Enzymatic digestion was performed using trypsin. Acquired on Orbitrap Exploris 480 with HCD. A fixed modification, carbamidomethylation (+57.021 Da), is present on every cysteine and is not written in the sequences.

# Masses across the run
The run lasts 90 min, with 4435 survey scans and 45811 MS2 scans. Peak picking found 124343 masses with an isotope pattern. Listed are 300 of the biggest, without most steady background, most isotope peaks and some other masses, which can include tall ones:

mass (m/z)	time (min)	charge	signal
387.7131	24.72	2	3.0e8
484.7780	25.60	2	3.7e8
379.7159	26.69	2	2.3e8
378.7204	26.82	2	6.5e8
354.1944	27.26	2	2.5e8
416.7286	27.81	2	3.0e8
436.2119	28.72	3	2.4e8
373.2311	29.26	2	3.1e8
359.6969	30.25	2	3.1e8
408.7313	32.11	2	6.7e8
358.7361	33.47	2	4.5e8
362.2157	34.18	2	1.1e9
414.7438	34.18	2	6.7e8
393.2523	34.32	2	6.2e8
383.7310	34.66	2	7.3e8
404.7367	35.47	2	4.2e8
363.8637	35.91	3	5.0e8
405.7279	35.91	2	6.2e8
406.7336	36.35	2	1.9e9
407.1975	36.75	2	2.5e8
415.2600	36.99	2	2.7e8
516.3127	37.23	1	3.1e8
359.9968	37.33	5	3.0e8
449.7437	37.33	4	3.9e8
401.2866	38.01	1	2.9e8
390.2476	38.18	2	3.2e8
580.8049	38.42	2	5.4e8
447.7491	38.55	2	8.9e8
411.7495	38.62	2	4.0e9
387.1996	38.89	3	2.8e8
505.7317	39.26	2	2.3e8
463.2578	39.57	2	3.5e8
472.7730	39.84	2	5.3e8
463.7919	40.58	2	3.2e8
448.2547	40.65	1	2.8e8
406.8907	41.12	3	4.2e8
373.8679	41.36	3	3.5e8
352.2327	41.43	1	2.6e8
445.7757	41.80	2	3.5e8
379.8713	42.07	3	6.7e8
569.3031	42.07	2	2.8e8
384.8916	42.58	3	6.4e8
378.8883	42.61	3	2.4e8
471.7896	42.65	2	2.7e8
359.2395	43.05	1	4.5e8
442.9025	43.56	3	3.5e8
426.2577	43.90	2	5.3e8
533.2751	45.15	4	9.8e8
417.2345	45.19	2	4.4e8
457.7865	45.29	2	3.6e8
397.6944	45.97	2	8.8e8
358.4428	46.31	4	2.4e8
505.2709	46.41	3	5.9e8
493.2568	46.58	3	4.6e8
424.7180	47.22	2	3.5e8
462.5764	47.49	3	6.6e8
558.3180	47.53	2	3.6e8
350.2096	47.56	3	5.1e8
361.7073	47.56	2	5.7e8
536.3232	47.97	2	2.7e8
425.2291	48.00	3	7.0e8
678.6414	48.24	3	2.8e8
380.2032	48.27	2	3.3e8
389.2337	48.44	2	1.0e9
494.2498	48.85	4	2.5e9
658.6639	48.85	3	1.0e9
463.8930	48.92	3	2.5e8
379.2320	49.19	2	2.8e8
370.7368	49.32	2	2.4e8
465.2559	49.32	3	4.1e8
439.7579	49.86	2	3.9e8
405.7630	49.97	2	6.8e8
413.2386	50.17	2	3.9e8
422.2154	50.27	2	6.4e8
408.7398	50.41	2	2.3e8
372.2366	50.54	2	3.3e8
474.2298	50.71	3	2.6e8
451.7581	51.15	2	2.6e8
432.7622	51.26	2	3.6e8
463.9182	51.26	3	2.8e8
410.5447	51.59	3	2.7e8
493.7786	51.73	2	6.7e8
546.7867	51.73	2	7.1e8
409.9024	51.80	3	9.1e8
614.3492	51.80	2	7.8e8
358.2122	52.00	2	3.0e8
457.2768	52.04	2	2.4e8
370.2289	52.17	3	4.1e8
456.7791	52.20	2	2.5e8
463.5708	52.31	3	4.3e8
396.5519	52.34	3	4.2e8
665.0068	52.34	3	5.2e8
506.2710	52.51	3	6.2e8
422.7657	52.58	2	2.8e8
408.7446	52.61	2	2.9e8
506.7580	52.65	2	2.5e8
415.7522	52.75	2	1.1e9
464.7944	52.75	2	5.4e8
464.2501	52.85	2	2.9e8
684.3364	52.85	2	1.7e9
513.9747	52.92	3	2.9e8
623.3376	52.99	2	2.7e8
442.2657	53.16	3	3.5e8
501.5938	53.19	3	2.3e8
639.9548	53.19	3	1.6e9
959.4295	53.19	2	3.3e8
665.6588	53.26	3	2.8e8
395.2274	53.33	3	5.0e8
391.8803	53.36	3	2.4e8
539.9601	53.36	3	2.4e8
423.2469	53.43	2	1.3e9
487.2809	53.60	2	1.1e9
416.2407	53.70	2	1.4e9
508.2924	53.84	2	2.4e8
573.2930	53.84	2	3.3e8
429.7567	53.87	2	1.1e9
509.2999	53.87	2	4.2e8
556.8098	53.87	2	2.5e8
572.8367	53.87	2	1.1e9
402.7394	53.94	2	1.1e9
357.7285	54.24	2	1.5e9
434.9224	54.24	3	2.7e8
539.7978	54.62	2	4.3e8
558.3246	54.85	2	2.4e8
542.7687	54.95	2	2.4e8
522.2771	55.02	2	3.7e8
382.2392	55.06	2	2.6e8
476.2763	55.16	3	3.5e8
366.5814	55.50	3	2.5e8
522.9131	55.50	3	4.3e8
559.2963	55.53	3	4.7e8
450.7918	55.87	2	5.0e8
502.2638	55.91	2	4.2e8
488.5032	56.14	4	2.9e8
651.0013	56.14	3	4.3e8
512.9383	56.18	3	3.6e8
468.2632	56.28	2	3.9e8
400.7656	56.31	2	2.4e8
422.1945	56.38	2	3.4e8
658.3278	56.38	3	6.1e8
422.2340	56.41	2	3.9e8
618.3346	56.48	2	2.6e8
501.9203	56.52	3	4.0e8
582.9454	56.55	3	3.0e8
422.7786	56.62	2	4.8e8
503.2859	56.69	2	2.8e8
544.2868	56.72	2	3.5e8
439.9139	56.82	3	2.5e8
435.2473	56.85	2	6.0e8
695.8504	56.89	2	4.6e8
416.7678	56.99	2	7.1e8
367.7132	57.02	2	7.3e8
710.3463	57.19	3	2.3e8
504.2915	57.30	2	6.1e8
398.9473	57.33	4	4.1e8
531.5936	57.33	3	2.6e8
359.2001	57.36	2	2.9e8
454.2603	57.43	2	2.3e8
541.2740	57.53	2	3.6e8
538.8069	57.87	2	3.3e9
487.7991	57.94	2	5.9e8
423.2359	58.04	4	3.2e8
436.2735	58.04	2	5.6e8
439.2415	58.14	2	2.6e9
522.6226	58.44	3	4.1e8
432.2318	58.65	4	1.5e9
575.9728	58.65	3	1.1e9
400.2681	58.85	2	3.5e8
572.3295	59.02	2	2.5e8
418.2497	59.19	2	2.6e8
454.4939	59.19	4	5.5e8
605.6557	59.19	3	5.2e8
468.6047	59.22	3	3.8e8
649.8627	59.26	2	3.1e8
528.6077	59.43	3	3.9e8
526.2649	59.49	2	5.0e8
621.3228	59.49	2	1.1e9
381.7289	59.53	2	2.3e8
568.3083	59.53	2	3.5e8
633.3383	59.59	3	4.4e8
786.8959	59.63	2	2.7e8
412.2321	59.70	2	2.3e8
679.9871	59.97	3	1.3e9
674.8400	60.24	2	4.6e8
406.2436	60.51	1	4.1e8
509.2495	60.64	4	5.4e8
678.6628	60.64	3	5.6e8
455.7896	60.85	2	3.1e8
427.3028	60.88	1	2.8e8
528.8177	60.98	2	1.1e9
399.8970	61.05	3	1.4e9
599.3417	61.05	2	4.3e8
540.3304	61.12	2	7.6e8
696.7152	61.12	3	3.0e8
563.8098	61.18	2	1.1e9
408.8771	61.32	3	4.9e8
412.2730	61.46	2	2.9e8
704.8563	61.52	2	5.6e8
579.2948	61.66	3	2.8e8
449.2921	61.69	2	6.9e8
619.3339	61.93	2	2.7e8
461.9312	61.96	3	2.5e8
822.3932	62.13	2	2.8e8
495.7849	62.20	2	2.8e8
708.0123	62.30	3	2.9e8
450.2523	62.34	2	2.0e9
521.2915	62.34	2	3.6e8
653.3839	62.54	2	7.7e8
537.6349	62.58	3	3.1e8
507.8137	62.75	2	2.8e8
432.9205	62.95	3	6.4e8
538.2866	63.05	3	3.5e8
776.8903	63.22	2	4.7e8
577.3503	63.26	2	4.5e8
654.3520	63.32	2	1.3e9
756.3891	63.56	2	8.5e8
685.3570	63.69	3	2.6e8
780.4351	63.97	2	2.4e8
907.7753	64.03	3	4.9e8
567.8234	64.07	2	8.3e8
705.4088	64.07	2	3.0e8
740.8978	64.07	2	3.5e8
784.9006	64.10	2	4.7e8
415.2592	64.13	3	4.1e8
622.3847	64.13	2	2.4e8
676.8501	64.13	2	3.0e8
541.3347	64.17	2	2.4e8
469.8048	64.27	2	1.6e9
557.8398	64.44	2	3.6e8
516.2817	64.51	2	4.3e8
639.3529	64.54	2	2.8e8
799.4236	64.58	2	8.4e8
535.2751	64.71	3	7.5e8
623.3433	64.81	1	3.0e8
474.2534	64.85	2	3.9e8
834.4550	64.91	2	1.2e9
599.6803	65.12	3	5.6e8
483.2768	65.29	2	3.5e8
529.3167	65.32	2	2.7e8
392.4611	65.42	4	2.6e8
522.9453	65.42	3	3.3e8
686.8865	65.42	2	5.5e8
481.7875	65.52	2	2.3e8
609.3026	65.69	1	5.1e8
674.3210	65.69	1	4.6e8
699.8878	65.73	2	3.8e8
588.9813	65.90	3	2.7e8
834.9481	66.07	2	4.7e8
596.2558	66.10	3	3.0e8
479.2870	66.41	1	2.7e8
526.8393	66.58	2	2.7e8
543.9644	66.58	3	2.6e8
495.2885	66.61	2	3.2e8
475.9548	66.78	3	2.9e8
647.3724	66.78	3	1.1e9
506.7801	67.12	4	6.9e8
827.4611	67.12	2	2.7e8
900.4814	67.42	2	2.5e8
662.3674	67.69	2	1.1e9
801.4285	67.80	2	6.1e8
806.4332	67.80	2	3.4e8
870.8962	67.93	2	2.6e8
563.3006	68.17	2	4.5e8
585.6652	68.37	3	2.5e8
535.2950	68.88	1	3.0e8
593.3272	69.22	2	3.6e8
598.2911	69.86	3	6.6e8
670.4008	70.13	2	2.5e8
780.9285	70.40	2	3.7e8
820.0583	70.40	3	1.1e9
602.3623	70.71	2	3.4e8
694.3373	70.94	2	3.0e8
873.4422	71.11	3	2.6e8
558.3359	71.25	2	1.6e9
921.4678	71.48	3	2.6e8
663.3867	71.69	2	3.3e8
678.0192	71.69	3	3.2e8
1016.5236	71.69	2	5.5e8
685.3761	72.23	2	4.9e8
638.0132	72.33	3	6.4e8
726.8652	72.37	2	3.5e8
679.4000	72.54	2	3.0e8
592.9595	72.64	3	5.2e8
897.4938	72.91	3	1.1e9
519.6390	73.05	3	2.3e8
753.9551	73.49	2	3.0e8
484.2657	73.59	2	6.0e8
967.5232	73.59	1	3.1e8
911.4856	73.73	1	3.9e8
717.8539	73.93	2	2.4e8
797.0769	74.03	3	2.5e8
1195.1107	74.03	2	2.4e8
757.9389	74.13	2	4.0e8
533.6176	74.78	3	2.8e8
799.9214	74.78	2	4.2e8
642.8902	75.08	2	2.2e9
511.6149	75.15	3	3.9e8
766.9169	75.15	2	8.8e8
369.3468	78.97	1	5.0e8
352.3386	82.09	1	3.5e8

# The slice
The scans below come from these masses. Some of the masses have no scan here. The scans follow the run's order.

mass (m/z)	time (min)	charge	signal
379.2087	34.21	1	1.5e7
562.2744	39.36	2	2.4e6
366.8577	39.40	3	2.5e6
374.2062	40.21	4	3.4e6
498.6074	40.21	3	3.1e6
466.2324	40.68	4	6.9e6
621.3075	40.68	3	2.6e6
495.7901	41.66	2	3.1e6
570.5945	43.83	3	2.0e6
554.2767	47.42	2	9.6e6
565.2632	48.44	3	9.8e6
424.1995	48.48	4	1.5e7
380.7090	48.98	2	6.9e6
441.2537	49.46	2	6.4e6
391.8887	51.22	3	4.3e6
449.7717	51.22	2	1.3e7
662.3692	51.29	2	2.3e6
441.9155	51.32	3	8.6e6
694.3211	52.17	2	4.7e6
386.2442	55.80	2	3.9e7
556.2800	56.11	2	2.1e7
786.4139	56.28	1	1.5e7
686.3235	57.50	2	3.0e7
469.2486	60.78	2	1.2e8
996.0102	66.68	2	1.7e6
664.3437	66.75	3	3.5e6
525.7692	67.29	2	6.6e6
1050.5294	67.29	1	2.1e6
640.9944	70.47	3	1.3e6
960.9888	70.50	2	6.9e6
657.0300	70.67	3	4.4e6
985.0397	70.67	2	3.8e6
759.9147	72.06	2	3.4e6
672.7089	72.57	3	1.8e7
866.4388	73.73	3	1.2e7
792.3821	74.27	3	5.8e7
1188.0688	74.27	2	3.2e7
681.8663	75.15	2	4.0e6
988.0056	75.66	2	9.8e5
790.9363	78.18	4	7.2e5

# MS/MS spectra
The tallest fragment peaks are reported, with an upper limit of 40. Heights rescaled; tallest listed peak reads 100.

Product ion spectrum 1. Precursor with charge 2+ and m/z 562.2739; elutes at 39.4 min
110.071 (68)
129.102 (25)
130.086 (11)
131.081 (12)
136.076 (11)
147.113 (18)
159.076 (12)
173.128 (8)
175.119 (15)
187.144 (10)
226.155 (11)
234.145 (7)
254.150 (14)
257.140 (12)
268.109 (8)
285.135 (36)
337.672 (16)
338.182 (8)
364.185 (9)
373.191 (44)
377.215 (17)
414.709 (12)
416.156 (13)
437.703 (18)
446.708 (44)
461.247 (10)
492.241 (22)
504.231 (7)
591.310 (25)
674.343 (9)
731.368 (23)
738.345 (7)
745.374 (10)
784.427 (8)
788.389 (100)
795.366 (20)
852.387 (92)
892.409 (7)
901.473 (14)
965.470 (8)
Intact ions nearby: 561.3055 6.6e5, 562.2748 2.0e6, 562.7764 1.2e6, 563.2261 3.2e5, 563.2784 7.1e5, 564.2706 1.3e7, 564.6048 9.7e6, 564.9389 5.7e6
Peptide call: GTIGGM(ox)VDTTR
Confidence: 99%
Could also be: none in contention
Labelled peaks:
131.081 a2
159.076 b2
175.119 y1
254.150 b3-H2O
377.215 y3
492.241 y4
591.310 y5
674.343 y6-CH4SO
731.368 y7-CH4SO
738.345 y6
788.389 y8-CH4SO
795.366 y7
852.387 y8
901.473 y9-CH4SO
965.470 y9

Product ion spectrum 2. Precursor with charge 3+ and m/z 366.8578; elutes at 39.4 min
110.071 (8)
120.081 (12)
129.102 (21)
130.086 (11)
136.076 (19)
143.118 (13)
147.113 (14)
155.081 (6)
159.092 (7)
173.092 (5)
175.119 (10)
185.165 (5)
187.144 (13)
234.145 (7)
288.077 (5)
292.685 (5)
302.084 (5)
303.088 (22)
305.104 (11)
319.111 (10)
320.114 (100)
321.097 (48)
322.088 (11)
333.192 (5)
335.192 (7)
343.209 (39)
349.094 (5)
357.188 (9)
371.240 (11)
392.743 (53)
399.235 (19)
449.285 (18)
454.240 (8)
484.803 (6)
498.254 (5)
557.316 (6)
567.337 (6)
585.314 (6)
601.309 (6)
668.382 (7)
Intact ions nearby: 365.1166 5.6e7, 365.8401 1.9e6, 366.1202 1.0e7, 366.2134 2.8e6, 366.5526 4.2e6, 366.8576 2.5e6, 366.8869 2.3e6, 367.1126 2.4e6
Peptide call: AREPFYTSK
Confidence: 95%
Could also be: none in contention
Labelled peaks:
120.081 imm F
129.102 y1-H2O
130.086 y1-NH3
136.076 imm Y
147.113 y1
234.145 y2
335.192 y3
357.188 b3
454.240 b4
498.254 y4
601.309 b5

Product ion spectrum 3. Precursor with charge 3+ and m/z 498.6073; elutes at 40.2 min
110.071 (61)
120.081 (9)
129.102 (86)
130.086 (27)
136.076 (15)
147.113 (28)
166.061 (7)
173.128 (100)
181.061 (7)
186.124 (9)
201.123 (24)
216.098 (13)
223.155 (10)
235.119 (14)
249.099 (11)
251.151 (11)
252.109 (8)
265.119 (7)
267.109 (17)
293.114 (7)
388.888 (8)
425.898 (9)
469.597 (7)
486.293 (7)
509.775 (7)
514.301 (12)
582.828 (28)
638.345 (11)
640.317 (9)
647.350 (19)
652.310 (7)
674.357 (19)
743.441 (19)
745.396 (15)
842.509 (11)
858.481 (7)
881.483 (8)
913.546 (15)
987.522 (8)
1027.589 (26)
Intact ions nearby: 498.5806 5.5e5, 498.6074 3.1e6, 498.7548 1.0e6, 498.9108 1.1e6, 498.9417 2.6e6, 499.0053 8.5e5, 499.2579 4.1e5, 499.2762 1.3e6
Peptide call: SLEHNAVTRPLEK
Confidence: 99%
Could also be: none in contention
Labelled peaks:
110.071 imm H
129.102 y1-H2O
130.086 y1-NH3
147.113 y1
173.128 a2
201.123 b2
249.099 int. EH-H2O
252.109 int. HN
267.109 int. EH
388.888 y10+++
469.597 y12+++
486.293 y4
514.301 y9++
582.828 y10++
638.345 y11-H2O++
647.350 y11++
652.310 b6
674.357 b12++
743.441 y6
842.509 y7
913.546 y8
1027.589 y9

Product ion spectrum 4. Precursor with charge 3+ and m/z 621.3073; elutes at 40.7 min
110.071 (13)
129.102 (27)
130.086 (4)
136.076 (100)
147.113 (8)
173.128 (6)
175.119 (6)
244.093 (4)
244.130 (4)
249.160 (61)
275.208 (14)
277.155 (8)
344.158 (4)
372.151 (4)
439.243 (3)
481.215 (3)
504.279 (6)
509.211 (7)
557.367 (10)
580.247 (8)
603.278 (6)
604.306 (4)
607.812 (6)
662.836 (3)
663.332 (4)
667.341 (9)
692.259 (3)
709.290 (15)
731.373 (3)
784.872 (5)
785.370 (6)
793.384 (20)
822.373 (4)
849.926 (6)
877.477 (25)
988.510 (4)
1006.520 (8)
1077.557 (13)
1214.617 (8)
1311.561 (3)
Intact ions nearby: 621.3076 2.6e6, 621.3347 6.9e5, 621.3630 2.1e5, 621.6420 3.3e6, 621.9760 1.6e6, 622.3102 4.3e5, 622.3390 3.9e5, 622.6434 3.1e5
Peptide call: YINEQHAEPLYNDKK
Confidence: 99%
Could also be: none in contention
Labelled peaks:
110.071 imm H
129.102 y1-H2O
130.086 y1-NH3
136.076 imm Y
147.113 y1
244.093 int. NE
244.130 y4-NH3++
249.160 a2
275.208 y2
277.155 b2
372.151 int. NEQ
439.243 y7++
504.279 y4
509.211 int. NEQH
603.278 int. PLYND
607.812 y10++
662.836 y11-H2O++
663.332 y11-NH3++
667.341 y5
731.373 int. PLYNDK
784.872 y13-NH3++
785.370 y13-NH3++ isotope
793.384 y13++
849.926 y14++
877.477 y7
988.510 y8-H2O
1006.520 y8
1077.557 y9
1214.617 y10

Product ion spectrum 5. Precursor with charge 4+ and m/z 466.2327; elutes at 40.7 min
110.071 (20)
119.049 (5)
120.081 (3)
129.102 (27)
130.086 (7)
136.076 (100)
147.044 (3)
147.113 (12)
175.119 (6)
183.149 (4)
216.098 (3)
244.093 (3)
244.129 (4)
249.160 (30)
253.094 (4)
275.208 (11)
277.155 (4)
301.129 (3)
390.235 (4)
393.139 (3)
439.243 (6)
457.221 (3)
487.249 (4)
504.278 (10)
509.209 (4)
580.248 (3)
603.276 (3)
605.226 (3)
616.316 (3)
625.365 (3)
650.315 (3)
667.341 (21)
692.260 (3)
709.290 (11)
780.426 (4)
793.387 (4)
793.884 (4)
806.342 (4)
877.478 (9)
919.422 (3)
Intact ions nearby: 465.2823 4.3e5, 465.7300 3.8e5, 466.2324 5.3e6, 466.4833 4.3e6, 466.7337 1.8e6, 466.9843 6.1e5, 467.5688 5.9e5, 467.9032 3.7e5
Same neutral mass as scan 4, at another charge and at about the same time. The peaks in common include that scan's b2, y1, y2, y4, y5, y7, y7++ and y13++.
Peptide call: YINEQHAEPLYNDKK
Confidence: 99%
Could also be: none in contention
Labelled peaks:
110.071 imm H
129.102 y1-H2O
130.086 y1-NH3
136.076 imm Y
147.113 y1
216.098 int. NE-CO
244.093 int. NE
244.129 y4-NH3++
249.160 a2
275.208 y2
277.155 b2
390.235 y3
393.139 int. YND
439.243 y7++
487.249 y4-NH3
504.278 y4
509.209 int. NEQH
603.276 int. PLYND
650.315 y5-NH3
667.341 y5
780.426 y6
793.387 y13++
793.884 y13++ isotope
877.478 y7

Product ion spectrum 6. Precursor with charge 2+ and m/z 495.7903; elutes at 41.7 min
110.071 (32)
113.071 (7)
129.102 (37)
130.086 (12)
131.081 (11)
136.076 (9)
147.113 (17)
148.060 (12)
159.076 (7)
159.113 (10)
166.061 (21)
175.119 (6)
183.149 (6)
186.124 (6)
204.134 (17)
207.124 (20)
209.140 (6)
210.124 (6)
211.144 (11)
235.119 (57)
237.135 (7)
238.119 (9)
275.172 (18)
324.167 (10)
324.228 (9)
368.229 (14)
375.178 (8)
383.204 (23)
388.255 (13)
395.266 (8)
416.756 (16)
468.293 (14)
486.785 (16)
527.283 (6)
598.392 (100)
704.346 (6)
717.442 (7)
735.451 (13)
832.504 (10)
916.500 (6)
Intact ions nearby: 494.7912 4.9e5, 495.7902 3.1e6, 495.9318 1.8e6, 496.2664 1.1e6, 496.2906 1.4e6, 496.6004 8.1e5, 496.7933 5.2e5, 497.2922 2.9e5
Peptide call: GTPHPIIAGK
Confidence: 99%
Could also be: none in contention
Labelled peaks:
110.071 imm H
129.102 y1-H2O
130.086 y1-NH3
131.081 a2
147.113 y1
159.076 b2
183.149 int. PI-CO
186.124 y2-H2O
204.134 y2
207.124 int. PH-CO
211.144 int. PI
235.119 int. PH
238.119 b3-H2O
275.172 y3
324.228 int. PII
368.229 y7++
375.178 b4-H2O
388.255 y4
395.266 int. PIIA
416.756 y8++
486.785 parent-H2O++
598.392 y6
735.451 y7
832.504 y8

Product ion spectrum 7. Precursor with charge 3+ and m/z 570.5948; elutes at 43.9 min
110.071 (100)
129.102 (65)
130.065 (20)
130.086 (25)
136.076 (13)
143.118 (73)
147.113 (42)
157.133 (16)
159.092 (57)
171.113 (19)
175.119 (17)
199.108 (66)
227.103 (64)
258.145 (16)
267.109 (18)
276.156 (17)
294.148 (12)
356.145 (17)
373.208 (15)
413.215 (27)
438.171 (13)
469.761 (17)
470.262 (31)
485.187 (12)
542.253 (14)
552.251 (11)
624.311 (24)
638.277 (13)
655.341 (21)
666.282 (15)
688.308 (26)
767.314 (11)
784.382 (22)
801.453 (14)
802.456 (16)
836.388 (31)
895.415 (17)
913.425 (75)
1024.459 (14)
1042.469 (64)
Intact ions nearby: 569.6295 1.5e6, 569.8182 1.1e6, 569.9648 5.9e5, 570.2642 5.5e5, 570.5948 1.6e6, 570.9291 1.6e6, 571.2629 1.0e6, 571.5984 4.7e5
Peptide call: AVGNHELDWGAEHM(ox)K
Confidence: 80%
Could also be: none in contention
Labelled peaks:
110.071 imm H
129.102 y1-H2O
130.086 y1-NH3
143.118 a2
147.113 y1
159.092 imm W
171.113 b2
294.148 y2
438.171 int. GNHE
624.311 y6-CH4SO
688.308 y6
836.388 b8

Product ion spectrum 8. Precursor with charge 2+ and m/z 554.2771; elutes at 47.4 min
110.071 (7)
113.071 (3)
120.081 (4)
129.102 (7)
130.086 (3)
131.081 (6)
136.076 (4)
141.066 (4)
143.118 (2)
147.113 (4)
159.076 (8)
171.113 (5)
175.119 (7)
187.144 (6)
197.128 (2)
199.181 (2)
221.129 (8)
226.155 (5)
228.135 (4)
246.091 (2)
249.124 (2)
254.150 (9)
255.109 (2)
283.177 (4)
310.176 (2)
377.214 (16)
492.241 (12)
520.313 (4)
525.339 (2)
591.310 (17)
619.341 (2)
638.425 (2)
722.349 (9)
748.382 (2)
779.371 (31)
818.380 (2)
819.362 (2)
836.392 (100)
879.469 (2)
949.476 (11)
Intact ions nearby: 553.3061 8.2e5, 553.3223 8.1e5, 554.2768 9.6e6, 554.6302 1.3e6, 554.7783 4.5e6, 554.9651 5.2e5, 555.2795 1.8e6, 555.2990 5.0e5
Compared with scan 1, this peptide measures about 15.99 Da lighter. Recurring here: that scan's b2, y1, y3, y4 and y5. Moved by the same mass: that scan's y6 to 722.349, y7 to 779.371, y8 to 836.392, y9 to 949.476.
Peptide call: GTIGGMVDTTR
Confidence: 99%
Could also be: none in contention
Labelled peaks:
131.081 a2
141.066 b2-H2O
143.118 int. IG-CO
159.076 b2
171.113 int. IG
175.119 y1
228.135 int. IGG
246.091 int. GGM
254.150 b3-H2O
377.214 y3
492.241 y4
591.310 y5
722.349 y6
779.371 y7
818.380 y8-H2O
819.362 y8-NH3
836.392 y8
949.476 y9

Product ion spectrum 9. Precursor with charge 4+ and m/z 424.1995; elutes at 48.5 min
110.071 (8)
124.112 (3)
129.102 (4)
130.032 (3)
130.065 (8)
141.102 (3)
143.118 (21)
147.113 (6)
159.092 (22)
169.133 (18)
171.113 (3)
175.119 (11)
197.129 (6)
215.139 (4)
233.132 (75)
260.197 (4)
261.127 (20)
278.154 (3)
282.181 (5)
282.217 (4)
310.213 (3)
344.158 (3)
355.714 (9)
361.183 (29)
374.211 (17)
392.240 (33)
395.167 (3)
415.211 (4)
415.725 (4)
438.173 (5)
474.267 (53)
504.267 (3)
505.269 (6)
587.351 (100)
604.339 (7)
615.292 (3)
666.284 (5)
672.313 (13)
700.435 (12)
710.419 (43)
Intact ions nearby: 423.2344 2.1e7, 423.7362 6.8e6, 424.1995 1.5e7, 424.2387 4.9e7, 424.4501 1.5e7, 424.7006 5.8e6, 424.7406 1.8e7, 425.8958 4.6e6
Peptide call: AVGNHELDWGAEHMK
Confidence: 99%
Could also be: none in contention
Labelled peaks:
110.071 imm H
129.102 y1-H2O
143.118 a2
147.113 y1
159.092 imm W
171.113 b2
261.127 y2-NH3
278.154 y2
361.183 b7++
395.167 int. GAEH
415.211 y3
438.173 int. GNHE
615.292 y5
672.313 y6

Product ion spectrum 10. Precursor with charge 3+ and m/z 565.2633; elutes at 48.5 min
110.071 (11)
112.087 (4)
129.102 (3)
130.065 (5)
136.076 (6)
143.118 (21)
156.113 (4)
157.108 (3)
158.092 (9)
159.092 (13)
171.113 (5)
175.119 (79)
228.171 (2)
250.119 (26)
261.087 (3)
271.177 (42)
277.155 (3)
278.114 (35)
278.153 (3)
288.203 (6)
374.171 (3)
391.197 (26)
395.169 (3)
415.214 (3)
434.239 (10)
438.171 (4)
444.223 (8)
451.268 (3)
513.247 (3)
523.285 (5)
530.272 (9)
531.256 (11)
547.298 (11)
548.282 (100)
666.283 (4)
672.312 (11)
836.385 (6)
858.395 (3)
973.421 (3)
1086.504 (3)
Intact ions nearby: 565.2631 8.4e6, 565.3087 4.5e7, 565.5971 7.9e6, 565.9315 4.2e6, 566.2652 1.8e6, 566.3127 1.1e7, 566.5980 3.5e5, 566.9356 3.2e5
The same neutral mass as scan 9, in a different charge state and at about the same time. Shared peaks include that scan's b2, y2, y3 and y6.
Peptide call: AVGNHELDWGAEHMK
Confidence: 98%
Could also be: none in contention
Labelled peaks:
110.071 imm H
129.102 y1-H2O
143.118 a2
159.092 imm W
171.113 b2
278.153 y2
415.214 y3
672.312 y6
836.385 b8
858.395 y7
973.421 y8
1086.504 y9

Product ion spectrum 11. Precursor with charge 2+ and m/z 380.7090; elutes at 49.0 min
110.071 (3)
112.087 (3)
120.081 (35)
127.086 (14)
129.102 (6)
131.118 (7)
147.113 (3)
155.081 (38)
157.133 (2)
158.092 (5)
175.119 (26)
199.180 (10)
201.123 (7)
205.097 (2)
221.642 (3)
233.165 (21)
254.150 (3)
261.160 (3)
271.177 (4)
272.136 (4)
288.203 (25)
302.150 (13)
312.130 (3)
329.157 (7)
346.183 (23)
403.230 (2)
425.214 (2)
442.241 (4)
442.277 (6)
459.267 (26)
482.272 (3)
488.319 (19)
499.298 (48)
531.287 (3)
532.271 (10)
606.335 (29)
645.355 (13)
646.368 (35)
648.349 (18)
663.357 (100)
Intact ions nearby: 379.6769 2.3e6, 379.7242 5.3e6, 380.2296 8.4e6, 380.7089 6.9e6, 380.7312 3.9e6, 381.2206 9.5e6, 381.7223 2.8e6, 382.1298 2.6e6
Peptide call: no confident match

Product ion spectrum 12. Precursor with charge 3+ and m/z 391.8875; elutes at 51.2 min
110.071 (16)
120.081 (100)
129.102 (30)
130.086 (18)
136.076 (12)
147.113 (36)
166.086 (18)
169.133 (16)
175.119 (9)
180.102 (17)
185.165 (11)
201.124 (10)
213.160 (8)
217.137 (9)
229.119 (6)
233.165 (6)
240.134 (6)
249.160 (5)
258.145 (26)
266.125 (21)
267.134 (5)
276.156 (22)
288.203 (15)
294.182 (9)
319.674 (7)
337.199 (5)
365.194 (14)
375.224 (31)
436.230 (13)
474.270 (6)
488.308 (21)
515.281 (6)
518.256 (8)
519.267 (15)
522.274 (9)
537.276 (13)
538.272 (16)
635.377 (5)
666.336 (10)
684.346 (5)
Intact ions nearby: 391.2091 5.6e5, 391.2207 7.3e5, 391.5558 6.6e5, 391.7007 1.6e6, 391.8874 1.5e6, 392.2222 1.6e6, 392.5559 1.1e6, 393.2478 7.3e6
Peptide call: no confident match
Part of the spectrum fits: GAHVATFLVEK (3+, m/z 391.22): y1 147.113, b3 266.125, y2 276.156, b4 365.194, y3 375.224, b5 436.230, y4 488.308, b6 537.276, y5 635.377, b7 684.346

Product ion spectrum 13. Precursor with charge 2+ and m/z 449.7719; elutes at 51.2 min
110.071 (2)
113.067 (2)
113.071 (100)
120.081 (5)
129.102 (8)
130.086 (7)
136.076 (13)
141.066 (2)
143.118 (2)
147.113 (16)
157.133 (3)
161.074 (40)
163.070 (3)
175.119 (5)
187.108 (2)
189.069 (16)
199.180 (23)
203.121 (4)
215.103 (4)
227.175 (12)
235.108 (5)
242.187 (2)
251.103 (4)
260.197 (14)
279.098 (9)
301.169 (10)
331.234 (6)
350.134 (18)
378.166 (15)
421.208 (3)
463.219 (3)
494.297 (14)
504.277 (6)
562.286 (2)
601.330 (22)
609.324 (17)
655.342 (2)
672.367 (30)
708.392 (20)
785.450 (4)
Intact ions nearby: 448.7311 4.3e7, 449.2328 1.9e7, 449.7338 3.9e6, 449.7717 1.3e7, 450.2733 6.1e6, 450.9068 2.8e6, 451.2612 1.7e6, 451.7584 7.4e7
Peptide call: LIAPSIER
Confidence: 99%
Could also be: none in contention
Labelled peaks:
175.119 y1
199.180 a2
227.175 b2
301.169 y5++
504.277 y4
601.330 y5
655.342 y6-NH3
672.367 y6
785.450 y7

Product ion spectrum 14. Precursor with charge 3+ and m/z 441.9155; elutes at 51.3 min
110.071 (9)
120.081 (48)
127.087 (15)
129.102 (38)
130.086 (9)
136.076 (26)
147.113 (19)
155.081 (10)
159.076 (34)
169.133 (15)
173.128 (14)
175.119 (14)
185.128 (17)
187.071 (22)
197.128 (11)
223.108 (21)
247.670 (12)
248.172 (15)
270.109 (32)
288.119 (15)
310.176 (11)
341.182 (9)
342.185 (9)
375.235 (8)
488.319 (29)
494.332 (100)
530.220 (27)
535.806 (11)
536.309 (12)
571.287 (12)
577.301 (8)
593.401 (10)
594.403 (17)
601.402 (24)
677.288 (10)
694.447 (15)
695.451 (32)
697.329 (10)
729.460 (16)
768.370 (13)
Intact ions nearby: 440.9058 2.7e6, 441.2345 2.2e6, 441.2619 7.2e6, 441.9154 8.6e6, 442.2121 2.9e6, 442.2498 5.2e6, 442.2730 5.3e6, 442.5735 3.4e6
Peptide call: IKPVSEVNFYK
Confidence: 90%
Could also be: none in contention
Labelled peaks:
120.081 imm F
129.102 y1-H2O
130.086 y1-NH3
136.076 imm Y
147.113 y1
310.176 y2
571.287 y4

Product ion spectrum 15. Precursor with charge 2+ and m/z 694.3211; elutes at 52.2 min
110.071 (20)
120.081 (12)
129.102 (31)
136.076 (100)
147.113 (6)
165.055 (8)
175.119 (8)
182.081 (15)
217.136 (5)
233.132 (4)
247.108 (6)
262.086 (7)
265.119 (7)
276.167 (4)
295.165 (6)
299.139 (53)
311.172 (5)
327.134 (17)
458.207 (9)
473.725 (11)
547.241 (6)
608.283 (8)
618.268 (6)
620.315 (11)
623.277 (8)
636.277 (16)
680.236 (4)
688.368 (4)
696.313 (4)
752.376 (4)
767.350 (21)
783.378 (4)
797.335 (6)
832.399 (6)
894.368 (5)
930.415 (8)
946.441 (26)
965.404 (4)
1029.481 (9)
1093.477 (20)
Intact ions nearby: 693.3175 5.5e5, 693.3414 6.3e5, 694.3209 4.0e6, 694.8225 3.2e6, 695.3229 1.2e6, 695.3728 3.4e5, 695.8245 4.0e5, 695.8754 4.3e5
Peptide call: YYATHPVNM(ox)IY
Confidence: 99%
Could also be: none in contention
Labelled peaks:
110.071 imm H
136.076 imm Y
182.081 y1
262.086 int. NM(ox)
295.165 y2
299.139 a2
311.172 int. PVN
327.134 b2
458.207 int. PVNM(ox)
473.725 b8++
547.241 b9++
608.283 a5
618.268 b5-H2O
636.277 b5
688.368 y6-CH4SO
832.399 b7
946.441 b8
1029.481 b9-CH4SO
1093.477 b9

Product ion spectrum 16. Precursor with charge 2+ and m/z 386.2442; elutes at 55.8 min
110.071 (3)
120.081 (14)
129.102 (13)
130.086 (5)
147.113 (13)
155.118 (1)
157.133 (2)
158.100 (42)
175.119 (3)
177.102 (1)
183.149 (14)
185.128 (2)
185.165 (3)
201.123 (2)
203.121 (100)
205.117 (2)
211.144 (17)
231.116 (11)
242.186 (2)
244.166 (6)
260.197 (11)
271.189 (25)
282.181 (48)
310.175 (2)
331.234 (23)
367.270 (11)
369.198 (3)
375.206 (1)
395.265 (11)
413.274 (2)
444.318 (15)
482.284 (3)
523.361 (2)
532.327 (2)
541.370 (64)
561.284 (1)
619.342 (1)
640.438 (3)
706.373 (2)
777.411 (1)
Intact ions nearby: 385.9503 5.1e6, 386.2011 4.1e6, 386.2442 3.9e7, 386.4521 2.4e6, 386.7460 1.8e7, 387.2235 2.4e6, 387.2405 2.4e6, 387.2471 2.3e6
Peptide call: MVPLALK
Confidence: 99%
Could also be: none in contention
Labelled peaks:
129.102 y1-H2O
130.086 y1-NH3
147.113 y1
157.133 int. LA-CO
183.149 int. PL-CO
185.128 int. LA
203.121 a2
211.144 int. PL
231.116 b2
242.186 y2-H2O
260.197 y2
271.189 y5++
282.181 int. PLA
331.234 y3
395.265 int. PLAL
444.318 y4
541.370 y5
640.438 y6

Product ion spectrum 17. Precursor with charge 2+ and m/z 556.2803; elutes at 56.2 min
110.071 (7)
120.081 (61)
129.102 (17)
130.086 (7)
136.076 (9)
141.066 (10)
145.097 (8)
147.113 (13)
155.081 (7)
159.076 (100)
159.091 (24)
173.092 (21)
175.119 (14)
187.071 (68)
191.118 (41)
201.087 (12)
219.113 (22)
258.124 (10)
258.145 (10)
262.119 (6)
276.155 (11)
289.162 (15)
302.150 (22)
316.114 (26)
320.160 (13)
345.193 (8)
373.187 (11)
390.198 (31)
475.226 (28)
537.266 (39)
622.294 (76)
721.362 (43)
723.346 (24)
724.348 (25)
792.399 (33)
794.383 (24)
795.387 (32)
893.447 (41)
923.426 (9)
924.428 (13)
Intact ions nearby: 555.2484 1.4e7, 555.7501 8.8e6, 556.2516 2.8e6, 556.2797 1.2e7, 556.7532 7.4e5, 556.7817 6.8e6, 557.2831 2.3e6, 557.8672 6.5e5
Peptide call: AFTAVFGENR
Confidence: 99%
Could also be: none in contention
Labelled peaks:
120.081 imm F
145.097 int. TA-CO
155.081 int. TA-H2O
159.076 int. GE-CO
173.092 int. TA
175.119 y1
187.071 int. GE
191.118 a2
219.113 b2
289.162 y2
302.150 b3-H2O
320.160 b3
373.187 b4-H2O
475.226 y4
622.294 y5
721.362 y6
792.399 y7
893.447 y8

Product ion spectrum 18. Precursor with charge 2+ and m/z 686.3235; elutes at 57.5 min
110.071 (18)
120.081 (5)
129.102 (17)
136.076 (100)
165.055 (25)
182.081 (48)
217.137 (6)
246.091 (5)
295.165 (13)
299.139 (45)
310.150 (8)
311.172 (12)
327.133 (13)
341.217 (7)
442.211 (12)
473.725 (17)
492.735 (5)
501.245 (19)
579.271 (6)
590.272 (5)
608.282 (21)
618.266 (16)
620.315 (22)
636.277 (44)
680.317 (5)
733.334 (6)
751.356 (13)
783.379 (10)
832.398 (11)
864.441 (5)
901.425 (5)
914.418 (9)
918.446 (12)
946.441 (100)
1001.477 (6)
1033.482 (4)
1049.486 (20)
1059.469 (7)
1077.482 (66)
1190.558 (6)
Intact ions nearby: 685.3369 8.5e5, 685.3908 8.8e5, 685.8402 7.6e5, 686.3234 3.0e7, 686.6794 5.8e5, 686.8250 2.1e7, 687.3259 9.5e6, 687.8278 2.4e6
Compared with scan 15, this peptide measures about 16.00 Da lighter. Recurring here: scan 15's b2, b5, b7, b8, b8++, y1 and y2. Moved by the same mass: scan 15's b9 to 1077.482.
Peptide call: YYATHPVNMIY
Confidence: 99%
Could also be: none in contention
Labelled peaks:
110.071 imm H
136.076 imm Y
182.081 y1
246.091 int. NM
295.165 y2
299.139 a2
310.150 int. ATH
311.172 int. PVN
327.133 b2
442.211 int. PVNM
473.725 b8++
608.282 a5
618.266 b5-H2O
636.277 b5
733.334 b6
832.398 b7
918.446 a8
946.441 b8
1049.486 a9
1059.469 b9-H2O
1077.482 b9
1190.558 b10

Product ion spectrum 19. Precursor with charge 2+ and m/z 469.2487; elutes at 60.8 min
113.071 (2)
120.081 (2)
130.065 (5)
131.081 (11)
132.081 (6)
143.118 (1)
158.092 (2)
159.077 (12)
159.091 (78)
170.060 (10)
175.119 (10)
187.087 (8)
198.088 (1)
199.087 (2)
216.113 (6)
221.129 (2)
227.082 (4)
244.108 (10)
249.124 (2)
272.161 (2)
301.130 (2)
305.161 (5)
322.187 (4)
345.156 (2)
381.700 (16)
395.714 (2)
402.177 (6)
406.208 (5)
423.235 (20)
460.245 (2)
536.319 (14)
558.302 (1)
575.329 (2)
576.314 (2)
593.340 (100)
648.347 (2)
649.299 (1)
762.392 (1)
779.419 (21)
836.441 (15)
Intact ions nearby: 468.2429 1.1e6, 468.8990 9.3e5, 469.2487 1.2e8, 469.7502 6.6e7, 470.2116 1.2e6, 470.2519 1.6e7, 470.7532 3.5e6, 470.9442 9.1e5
Peptide call: TGWGITFR
Confidence: 99%
Could also be: none in contention
Labelled peaks:
120.081 imm F
131.081 a2
158.092 y1-NH3
159.077 b2
159.091 imm W
175.119 y1
216.113 int. GW-CO
221.129 int. TF-CO
244.108 int. GW
249.124 int. TF
272.161 int. GIT
301.130 int. GWG
305.161 y2-NH3
322.187 y2
345.156 b3
381.700 y6-NH3++
402.177 b4
406.208 y3-NH3
423.235 y3
460.245 parent-H2O++
536.319 y4
575.329 y5-H2O
576.314 y5-NH3
593.340 y5
762.392 y6-NH3
779.419 y6
836.441 y7

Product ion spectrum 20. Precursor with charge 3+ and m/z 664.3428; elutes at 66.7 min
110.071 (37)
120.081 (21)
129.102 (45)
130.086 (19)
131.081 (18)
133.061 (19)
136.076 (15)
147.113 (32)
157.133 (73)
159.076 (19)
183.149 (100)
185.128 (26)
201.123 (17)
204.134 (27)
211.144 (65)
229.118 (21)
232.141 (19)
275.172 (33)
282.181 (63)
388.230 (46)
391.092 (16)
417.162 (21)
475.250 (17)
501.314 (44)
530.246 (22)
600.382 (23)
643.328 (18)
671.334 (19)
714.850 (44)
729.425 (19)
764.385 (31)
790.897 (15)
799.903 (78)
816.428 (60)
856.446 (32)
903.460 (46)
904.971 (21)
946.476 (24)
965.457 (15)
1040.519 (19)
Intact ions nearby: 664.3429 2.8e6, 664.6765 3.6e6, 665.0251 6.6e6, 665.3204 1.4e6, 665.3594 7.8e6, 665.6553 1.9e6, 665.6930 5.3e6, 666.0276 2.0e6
Peptide call: SAEEIILTSTGCEVLGVGR
Confidence: 99%
Could also be: none in contention
Labelled peaks:
131.081 a2
159.076 b2
232.141 y2
388.230 y4
417.162 b4
501.314 y5
530.246 b5
600.382 y6
643.328 b6
729.425 y7
946.476 y9
Likely also present: ALPLAVSGPFHSPLMAEAGK (3+, m/z 665.02): y1 147.113, b2 185.128, y2 204.134, y3 275.172, b3 282.181, y5 475.250, y8 816.428, y9 903.460, y10 1040.519

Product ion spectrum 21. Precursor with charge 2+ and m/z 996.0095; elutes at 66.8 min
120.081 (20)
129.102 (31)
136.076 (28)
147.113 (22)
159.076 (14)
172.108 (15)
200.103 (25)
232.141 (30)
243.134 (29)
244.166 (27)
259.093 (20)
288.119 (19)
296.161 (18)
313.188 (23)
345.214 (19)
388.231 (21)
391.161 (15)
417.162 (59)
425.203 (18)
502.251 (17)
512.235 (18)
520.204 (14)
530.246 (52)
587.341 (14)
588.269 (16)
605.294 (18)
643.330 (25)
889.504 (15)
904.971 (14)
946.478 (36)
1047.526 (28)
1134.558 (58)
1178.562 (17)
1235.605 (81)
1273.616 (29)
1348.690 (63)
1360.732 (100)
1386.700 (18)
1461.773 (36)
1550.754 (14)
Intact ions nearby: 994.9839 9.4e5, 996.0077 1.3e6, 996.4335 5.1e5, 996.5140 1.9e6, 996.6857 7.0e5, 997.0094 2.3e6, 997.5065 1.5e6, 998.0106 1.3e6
Same neutral mass as scan 20, in a different charge state and at about the same time. Shared peaks include scan 20's b2, b4, b5, b6, y2, y4 and y9.
Peptide call: SAEEIILTSTGCEVLGVGR
Confidence: 99%
Could also be: none in contention
Labelled peaks:
159.076 b2
232.141 y2
243.134 int. EI
259.093 int. EE
288.119 b3
388.231 y4
417.162 b4
502.251 a5
512.235 b5-H2O
530.246 b5
643.330 b6
946.478 y9
1047.526 y10
1134.558 y11
1235.605 y12
1348.690 y13
1461.773 y14

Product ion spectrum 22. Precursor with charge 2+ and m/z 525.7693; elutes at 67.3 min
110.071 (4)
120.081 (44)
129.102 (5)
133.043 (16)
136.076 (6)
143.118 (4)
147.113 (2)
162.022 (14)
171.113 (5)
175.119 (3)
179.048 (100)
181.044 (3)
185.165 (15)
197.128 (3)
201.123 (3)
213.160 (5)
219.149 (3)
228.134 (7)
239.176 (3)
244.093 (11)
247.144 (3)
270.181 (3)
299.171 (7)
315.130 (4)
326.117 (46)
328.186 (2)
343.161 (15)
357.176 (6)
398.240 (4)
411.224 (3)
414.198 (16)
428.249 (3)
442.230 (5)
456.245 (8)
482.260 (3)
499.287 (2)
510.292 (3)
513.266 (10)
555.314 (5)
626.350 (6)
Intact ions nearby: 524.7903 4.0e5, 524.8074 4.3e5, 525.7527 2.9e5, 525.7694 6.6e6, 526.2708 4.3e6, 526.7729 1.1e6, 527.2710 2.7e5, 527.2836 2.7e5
Peptide call: VLDGAVAVFC
Confidence: 99%
Could also be: none in contention
Labelled peaks:
120.081 imm F
133.043 imm C(cam)
143.118 int. AV-CO
171.113 int. AV
179.048 y1
185.165 a2
213.160 b2
219.149 int. VF-CO
228.134 int. GAV
244.093 int. DGA
247.144 int. VF
270.181 int. VAV
299.171 int. GAVA
326.117 y2
328.186 b3
343.161 int. DGAV
357.176 int. LDGA
428.249 a5
456.245 b5
555.314 b6
626.350 b7

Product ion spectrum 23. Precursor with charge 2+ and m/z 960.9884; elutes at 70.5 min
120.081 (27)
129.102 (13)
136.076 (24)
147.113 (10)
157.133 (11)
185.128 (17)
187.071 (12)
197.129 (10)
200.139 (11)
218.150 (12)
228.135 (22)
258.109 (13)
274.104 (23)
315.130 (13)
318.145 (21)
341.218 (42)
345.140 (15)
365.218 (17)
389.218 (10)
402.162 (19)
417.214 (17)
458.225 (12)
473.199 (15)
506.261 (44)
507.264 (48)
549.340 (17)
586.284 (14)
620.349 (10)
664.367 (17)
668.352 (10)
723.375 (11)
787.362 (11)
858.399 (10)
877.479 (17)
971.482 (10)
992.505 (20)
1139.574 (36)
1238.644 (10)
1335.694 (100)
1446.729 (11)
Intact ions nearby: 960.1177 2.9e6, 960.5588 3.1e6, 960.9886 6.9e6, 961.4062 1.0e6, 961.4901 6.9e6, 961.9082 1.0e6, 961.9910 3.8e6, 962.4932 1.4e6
Peptide call: IASGEQPVFDNVDALFAK
Confidence: 99%
Could also be: none in contention
Labelled peaks:
120.081 imm F
129.102 y1-H2O
147.113 y1
157.133 a2
185.128 b2
187.071 int. GE
197.129 int. PV
200.139 y2-H2O
218.150 y2
258.109 int. EQ
274.104 int. SGE
315.130 int. GEQ
345.140 int. ASGE
365.218 y3
402.162 int. SGEQ
458.225 b5
549.340 y5
586.284 b6
664.367 y6
668.352 y12++
723.375 y13-H2O++
877.479 y8
992.505 y9
1139.574 y10
1238.644 y11
1335.694 y12
1446.729 y13-NH3

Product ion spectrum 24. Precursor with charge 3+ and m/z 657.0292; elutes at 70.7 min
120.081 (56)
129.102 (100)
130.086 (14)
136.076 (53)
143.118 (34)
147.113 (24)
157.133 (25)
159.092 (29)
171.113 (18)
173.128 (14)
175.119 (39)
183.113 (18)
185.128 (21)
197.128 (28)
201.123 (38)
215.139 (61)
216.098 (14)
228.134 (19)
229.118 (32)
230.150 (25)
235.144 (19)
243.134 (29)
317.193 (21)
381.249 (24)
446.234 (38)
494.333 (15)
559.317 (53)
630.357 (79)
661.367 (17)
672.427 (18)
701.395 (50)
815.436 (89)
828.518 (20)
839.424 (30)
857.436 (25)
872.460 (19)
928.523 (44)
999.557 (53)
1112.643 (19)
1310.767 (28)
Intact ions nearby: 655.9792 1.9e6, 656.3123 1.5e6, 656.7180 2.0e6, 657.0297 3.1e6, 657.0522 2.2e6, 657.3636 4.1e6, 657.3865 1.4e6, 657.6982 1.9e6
Peptide call: SIAEQTNLLALNAAIEAAR
Confidence: 45%
Could also be: EIASQTNLLALNAAIEAAR, 40%
More than one sequence is compatible with the scan.
Labelled peaks (top candidate):
157.133 int. IA-CO
173.128 a2
175.119 y1
183.113 b2-H2O
185.128 int. IA
201.123 b2
215.139 int. IE-CO
216.098 int. TN
228.134 int. NL
243.134 int. IE
317.193 y3
446.234 y4
559.317 y5
630.357 y6
701.395 y7
815.436 y8
839.424 b8-H2O
857.436 b8
928.523 y9
999.557 y10
1112.643 y11

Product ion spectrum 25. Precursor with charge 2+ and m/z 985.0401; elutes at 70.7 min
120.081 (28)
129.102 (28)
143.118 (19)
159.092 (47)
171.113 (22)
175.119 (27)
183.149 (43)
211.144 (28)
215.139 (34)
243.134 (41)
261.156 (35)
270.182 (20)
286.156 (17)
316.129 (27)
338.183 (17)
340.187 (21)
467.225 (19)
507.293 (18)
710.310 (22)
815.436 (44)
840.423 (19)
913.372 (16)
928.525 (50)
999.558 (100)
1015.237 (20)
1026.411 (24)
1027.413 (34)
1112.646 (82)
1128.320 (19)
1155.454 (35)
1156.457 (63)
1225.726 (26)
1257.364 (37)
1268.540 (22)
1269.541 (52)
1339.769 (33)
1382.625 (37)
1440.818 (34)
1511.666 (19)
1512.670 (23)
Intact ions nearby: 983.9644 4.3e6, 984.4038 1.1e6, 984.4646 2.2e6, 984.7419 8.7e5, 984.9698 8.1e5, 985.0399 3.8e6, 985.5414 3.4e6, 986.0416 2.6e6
Peptide call: EIASQTNLLALNAAIEAAR
Confidence: 99%
Could also be: none in contention
Labelled peaks:
175.119 y1
215.139 a2
243.134 b2
815.436 y8
928.525 y9
999.558 y10
1112.646 y11
1225.726 y12
1339.769 y13
1440.818 y14
Likely also present: GIVWELIENSDQDEYR (2+, m/z 983.46): b2 171.113, b3 270.182, y2 338.183, y3 467.225, y5 710.310, y8 1026.411, y9 1155.454, y10 1268.540

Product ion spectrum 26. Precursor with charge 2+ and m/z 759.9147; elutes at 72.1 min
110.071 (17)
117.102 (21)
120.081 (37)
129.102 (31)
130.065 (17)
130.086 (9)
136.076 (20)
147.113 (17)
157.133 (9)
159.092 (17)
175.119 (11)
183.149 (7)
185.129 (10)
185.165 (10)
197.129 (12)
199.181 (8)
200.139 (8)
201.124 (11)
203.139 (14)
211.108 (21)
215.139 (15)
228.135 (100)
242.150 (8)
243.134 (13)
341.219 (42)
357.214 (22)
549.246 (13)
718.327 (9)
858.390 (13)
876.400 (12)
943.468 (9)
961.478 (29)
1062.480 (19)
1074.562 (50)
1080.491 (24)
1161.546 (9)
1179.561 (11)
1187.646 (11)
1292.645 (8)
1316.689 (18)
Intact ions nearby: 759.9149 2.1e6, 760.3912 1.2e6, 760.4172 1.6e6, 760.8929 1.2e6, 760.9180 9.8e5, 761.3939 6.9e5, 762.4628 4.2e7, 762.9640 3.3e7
Peptide call: TFYHPTTLLIEIA
Confidence: 90%
Could also be: none in contention
Labelled peaks:
110.071 imm H
120.081 imm F
136.076 imm Y
185.129 y2-H2O
203.139 y2
549.246 b4
943.468 b8-H2O
961.478 b8
1074.562 b9
1187.646 b10
1316.689 b11

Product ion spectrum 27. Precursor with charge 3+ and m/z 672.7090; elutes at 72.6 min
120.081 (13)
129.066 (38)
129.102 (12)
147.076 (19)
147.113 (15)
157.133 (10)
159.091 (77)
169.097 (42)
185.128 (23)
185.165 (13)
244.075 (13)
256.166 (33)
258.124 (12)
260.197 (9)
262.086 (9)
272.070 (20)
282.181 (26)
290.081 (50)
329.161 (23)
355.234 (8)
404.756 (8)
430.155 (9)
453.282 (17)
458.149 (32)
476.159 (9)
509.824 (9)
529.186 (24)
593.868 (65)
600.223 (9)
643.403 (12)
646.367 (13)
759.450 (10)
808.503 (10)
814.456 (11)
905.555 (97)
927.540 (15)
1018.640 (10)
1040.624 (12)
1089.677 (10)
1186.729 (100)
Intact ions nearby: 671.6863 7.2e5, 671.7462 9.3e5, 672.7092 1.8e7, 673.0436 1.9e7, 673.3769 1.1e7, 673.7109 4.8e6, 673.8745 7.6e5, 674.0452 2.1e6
Peptide call: ECWAALVPALPHGIQILK
Confidence: 99%
Could also be: none in contention
Labelled peaks:
129.102 y1-H2O
147.113 y1
157.133 int. AL-CO
159.091 imm W
169.097 int. PA
185.128 int. AL
256.166 int. AAL
258.124 int. WA
260.197 y2
262.086 a2
272.070 b2-H2O
282.181 int. PAL
290.081 b2
329.161 int. WAA
355.234 int. IQI
404.756 y7++
453.282 y8++
458.149 b3-H2O
476.159 b3
509.824 y9++
529.186 b4-H2O
593.868 y11++
600.223 b5-H2O
643.403 y12++
646.367 int. PHGIQI
808.503 y7
905.555 y8
1018.640 y9
1089.677 y10
1186.729 y11

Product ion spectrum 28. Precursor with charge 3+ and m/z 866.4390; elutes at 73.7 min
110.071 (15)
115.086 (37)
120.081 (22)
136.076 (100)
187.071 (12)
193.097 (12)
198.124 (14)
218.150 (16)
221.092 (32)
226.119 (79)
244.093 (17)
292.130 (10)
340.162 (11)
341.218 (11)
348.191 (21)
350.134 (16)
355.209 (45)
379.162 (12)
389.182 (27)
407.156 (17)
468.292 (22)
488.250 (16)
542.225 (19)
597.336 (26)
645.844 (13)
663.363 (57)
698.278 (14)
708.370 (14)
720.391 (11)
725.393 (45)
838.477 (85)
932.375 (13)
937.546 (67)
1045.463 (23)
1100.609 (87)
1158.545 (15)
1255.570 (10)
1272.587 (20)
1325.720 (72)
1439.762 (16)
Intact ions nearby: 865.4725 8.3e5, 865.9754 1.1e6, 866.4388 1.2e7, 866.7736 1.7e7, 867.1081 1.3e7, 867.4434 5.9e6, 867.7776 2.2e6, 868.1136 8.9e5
Peptide call: YGEGYQSFLLNPQYVIQELHAK
Confidence: 99%
Could also be: none in contention
Labelled peaks:
110.071 imm H
120.081 imm F
136.076 imm Y
187.071 int. GE
193.097 a2
198.124 int. PQ-CO
218.150 y2
221.092 b2
226.119 int. PQ
244.093 int. GEG
292.130 int. YQ
340.162 int. NPQ
341.218 int. LLN
348.191 int. SFL
350.134 b3
355.209 y3
379.162 a4
389.182 int. PQY
407.156 b4
468.292 y4
488.250 int. PQYV
597.336 y5
663.363 y11++
698.278 b6
708.370 y6-NH3
720.391 y12++
725.393 y6
838.477 y7
932.375 b8
937.546 y8
1045.463 b9
1100.609 y9
1158.545 b10
1255.570 b11-NH3
1272.587 b11
1325.720 y11
1439.762 y12

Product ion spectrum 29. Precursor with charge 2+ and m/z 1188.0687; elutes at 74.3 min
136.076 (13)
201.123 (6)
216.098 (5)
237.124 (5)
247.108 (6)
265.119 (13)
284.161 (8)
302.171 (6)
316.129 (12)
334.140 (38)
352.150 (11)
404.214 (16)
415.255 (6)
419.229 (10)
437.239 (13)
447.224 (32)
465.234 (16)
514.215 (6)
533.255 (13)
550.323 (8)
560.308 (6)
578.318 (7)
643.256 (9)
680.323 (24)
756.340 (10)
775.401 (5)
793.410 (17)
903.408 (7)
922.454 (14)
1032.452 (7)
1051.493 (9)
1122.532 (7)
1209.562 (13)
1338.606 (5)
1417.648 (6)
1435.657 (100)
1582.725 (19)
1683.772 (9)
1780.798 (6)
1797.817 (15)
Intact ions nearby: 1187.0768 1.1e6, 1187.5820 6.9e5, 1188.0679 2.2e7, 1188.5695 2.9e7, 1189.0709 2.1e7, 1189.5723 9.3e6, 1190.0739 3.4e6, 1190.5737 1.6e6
Peptide call: YTSLINTFPESAEELFEGAEK
Confidence: 99%
Could also be: none in contention
Labelled peaks:
136.076 imm Y
201.123 int. SL
216.098 int. NT
237.124 a2
247.108 b2-H2O
265.119 b2
284.161 int. TSL-H2O
302.171 int. TSL
334.140 b3-H2O
352.150 b3
404.214 y4
415.255 int. TSLI
437.239 a4
447.224 b4-H2O
465.234 b4
514.215 int. PESAE
533.255 y5
550.323 a5
560.308 b5-H2O
578.318 b5
643.256 int. PESAEE
680.323 y6
775.401 b7-H2O
793.410 b7
922.454 y8
1051.493 y9
1122.532 y10
1209.562 y11
1338.606 y12
1417.648 y13-H2O
1435.657 y13
1582.725 b14
1683.772 y15
1780.798 y16-NH3
1797.817 y16

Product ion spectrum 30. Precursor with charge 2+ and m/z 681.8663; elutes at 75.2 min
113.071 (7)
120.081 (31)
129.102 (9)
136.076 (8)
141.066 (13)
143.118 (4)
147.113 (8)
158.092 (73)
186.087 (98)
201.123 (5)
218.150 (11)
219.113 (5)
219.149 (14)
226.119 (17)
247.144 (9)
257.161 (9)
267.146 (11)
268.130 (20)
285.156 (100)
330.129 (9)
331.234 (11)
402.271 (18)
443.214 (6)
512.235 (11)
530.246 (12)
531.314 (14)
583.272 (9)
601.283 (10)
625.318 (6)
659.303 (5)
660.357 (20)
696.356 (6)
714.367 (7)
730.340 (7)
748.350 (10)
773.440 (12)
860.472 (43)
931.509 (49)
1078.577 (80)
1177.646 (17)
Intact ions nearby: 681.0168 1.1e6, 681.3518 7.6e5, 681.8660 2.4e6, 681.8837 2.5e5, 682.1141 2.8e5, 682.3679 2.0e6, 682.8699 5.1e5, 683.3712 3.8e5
Peptide call: NAVFASIEEALAK
Confidence: 99%
Could also be: none in contention
Labelled peaks:
120.081 imm F
129.102 y1-H2O
147.113 y1
158.092 a2
186.087 b2
201.123 y2-NH3
218.150 y2
219.113 int. FA
219.149 int. VF-CO
247.144 int. VF
257.161 a3
267.146 b3-H2O
268.130 b3-NH3
285.156 b3
330.129 int. EEA
331.234 y3
402.271 y4
443.214 int. IEEA
531.314 y5
660.357 y6
773.440 y7
860.472 y8
931.509 y9
1078.577 y10
1177.646 y11

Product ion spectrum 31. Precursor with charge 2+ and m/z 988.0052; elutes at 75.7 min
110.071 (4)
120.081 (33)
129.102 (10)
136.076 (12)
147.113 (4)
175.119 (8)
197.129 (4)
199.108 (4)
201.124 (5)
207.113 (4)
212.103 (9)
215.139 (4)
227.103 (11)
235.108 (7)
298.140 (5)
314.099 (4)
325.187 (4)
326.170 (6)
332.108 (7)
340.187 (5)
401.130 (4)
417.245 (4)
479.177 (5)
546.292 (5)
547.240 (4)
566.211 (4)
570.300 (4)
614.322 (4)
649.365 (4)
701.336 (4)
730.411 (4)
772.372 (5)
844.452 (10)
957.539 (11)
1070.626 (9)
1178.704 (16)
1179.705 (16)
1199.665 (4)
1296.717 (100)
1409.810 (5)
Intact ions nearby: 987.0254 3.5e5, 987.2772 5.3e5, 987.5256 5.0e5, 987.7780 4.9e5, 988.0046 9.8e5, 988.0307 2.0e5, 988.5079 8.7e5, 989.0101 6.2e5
Peptide call: FSEDSLPELLNAIEIER
Confidence: 99%
Could also be: none in contention
Labelled peaks:
120.081 imm F
175.119 y1
199.108 int. PE-CO
201.124 int. SL
207.113 a2
227.103 int. PE
235.108 b2
314.099 int. SED-H2O
332.108 int. SED
340.187 int. LPE
417.245 y3
479.177 b4
546.292 y4
566.211 b5
730.411 y6
844.452 y7
957.539 y8
1070.626 y9
1199.665 y10
1296.717 y11
1409.810 y12

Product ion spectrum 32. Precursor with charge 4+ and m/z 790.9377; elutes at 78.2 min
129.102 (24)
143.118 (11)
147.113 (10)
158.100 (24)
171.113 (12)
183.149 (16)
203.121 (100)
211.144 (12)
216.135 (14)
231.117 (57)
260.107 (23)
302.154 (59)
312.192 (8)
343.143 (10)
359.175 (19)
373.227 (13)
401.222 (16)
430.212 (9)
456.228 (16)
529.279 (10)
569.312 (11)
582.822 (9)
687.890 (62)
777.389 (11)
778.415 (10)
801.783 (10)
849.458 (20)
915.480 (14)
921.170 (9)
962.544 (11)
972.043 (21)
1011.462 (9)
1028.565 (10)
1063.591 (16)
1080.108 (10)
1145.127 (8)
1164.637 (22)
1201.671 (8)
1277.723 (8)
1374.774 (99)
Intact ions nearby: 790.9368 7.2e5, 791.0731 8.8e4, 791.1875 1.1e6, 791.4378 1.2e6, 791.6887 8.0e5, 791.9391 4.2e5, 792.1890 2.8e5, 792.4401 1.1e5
Peptide call: MVAVMQVLMSKPNMLIPLTTLAERFGAAK
Confidence: 99%
Could also be: none in contention
Labelled peaks:
129.102 y1-H2O
143.118 int. VA-CO
147.113 y1
171.113 int. VA
183.149 int. IP-CO
203.121 a2
211.144 int. IP
216.135 int. SK
231.117 b2
260.107 int. MQ
302.154 b3
312.192 int. PLT
343.143 int. PNM
359.175 int. VMQ
373.227 a4
401.222 b4
430.212 int. AVMQ
456.228 int. PNML
569.312 int. PNMLI
582.822 y11++
687.890 y13++
778.415 y7
849.458 y8
962.544 y9
972.043 y18++
1063.591 y10
1145.127 y21++
1164.637 y11
1201.671 y22++
1277.723 y12
1374.774 y13

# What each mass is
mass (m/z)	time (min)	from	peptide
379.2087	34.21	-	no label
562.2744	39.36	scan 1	GTIGGM(ox)VDTTR
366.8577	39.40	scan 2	AREPFYTSK
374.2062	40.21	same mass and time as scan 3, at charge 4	SLEHNAVTRPLEK
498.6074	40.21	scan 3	SLEHNAVTRPLEK
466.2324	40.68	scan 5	YINEQHAEPLYNDKK
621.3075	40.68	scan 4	YINEQHAEPLYNDKK
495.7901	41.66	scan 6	GTPHPIIAGK
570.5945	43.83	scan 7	AVGNHELDWGAEHM(ox)K (uncertain)
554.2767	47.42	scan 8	GTIGGMVDTTR
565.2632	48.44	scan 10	AVGNHELDWGAEHMK
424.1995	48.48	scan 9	AVGNHELDWGAEHMK
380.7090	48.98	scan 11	no label
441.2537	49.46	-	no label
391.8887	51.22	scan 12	no label
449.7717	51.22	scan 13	LIAPSIER
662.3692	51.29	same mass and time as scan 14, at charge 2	IKPVSEVNFYK
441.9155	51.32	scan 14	IKPVSEVNFYK
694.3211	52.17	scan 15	YYATHPVNM(ox)IY
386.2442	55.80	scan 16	MVPLALK
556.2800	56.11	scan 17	AFTAVFGENR
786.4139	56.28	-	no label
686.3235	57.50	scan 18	YYATHPVNMIY
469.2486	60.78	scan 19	TGWGITFR
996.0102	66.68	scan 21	SAEEIILTSTGCEVLGVGR
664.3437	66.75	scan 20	SAEEIILTSTGCEVLGVGR
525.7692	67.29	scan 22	VLDGAVAVFC
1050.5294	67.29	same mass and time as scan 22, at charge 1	VLDGAVAVFC
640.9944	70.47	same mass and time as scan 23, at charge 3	IASGEQPVFDNVDALFAK
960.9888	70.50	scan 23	IASGEQPVFDNVDALFAK
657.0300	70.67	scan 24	SIAEQTNLLALNAAIEAAR (only a guess)
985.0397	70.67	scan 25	EIASQTNLLALNAAIEAAR
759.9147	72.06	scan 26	TFYHPTTLLIEIA
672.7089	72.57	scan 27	ECWAALVPALPHGIQILK
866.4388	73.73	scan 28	YGEGYQSFLLNPQYVIQELHAK
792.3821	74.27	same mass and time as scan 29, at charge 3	YTSLINTFPESAEELFEGAEK
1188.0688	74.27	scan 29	YTSLINTFPESAEELFEGAEK
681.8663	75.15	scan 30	NAVFASIEEALAK
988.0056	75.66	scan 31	FSEDSLPELLNAIEIER
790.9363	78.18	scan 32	MVAVMQVLMSKPNMLIPLTTLAERFGAAK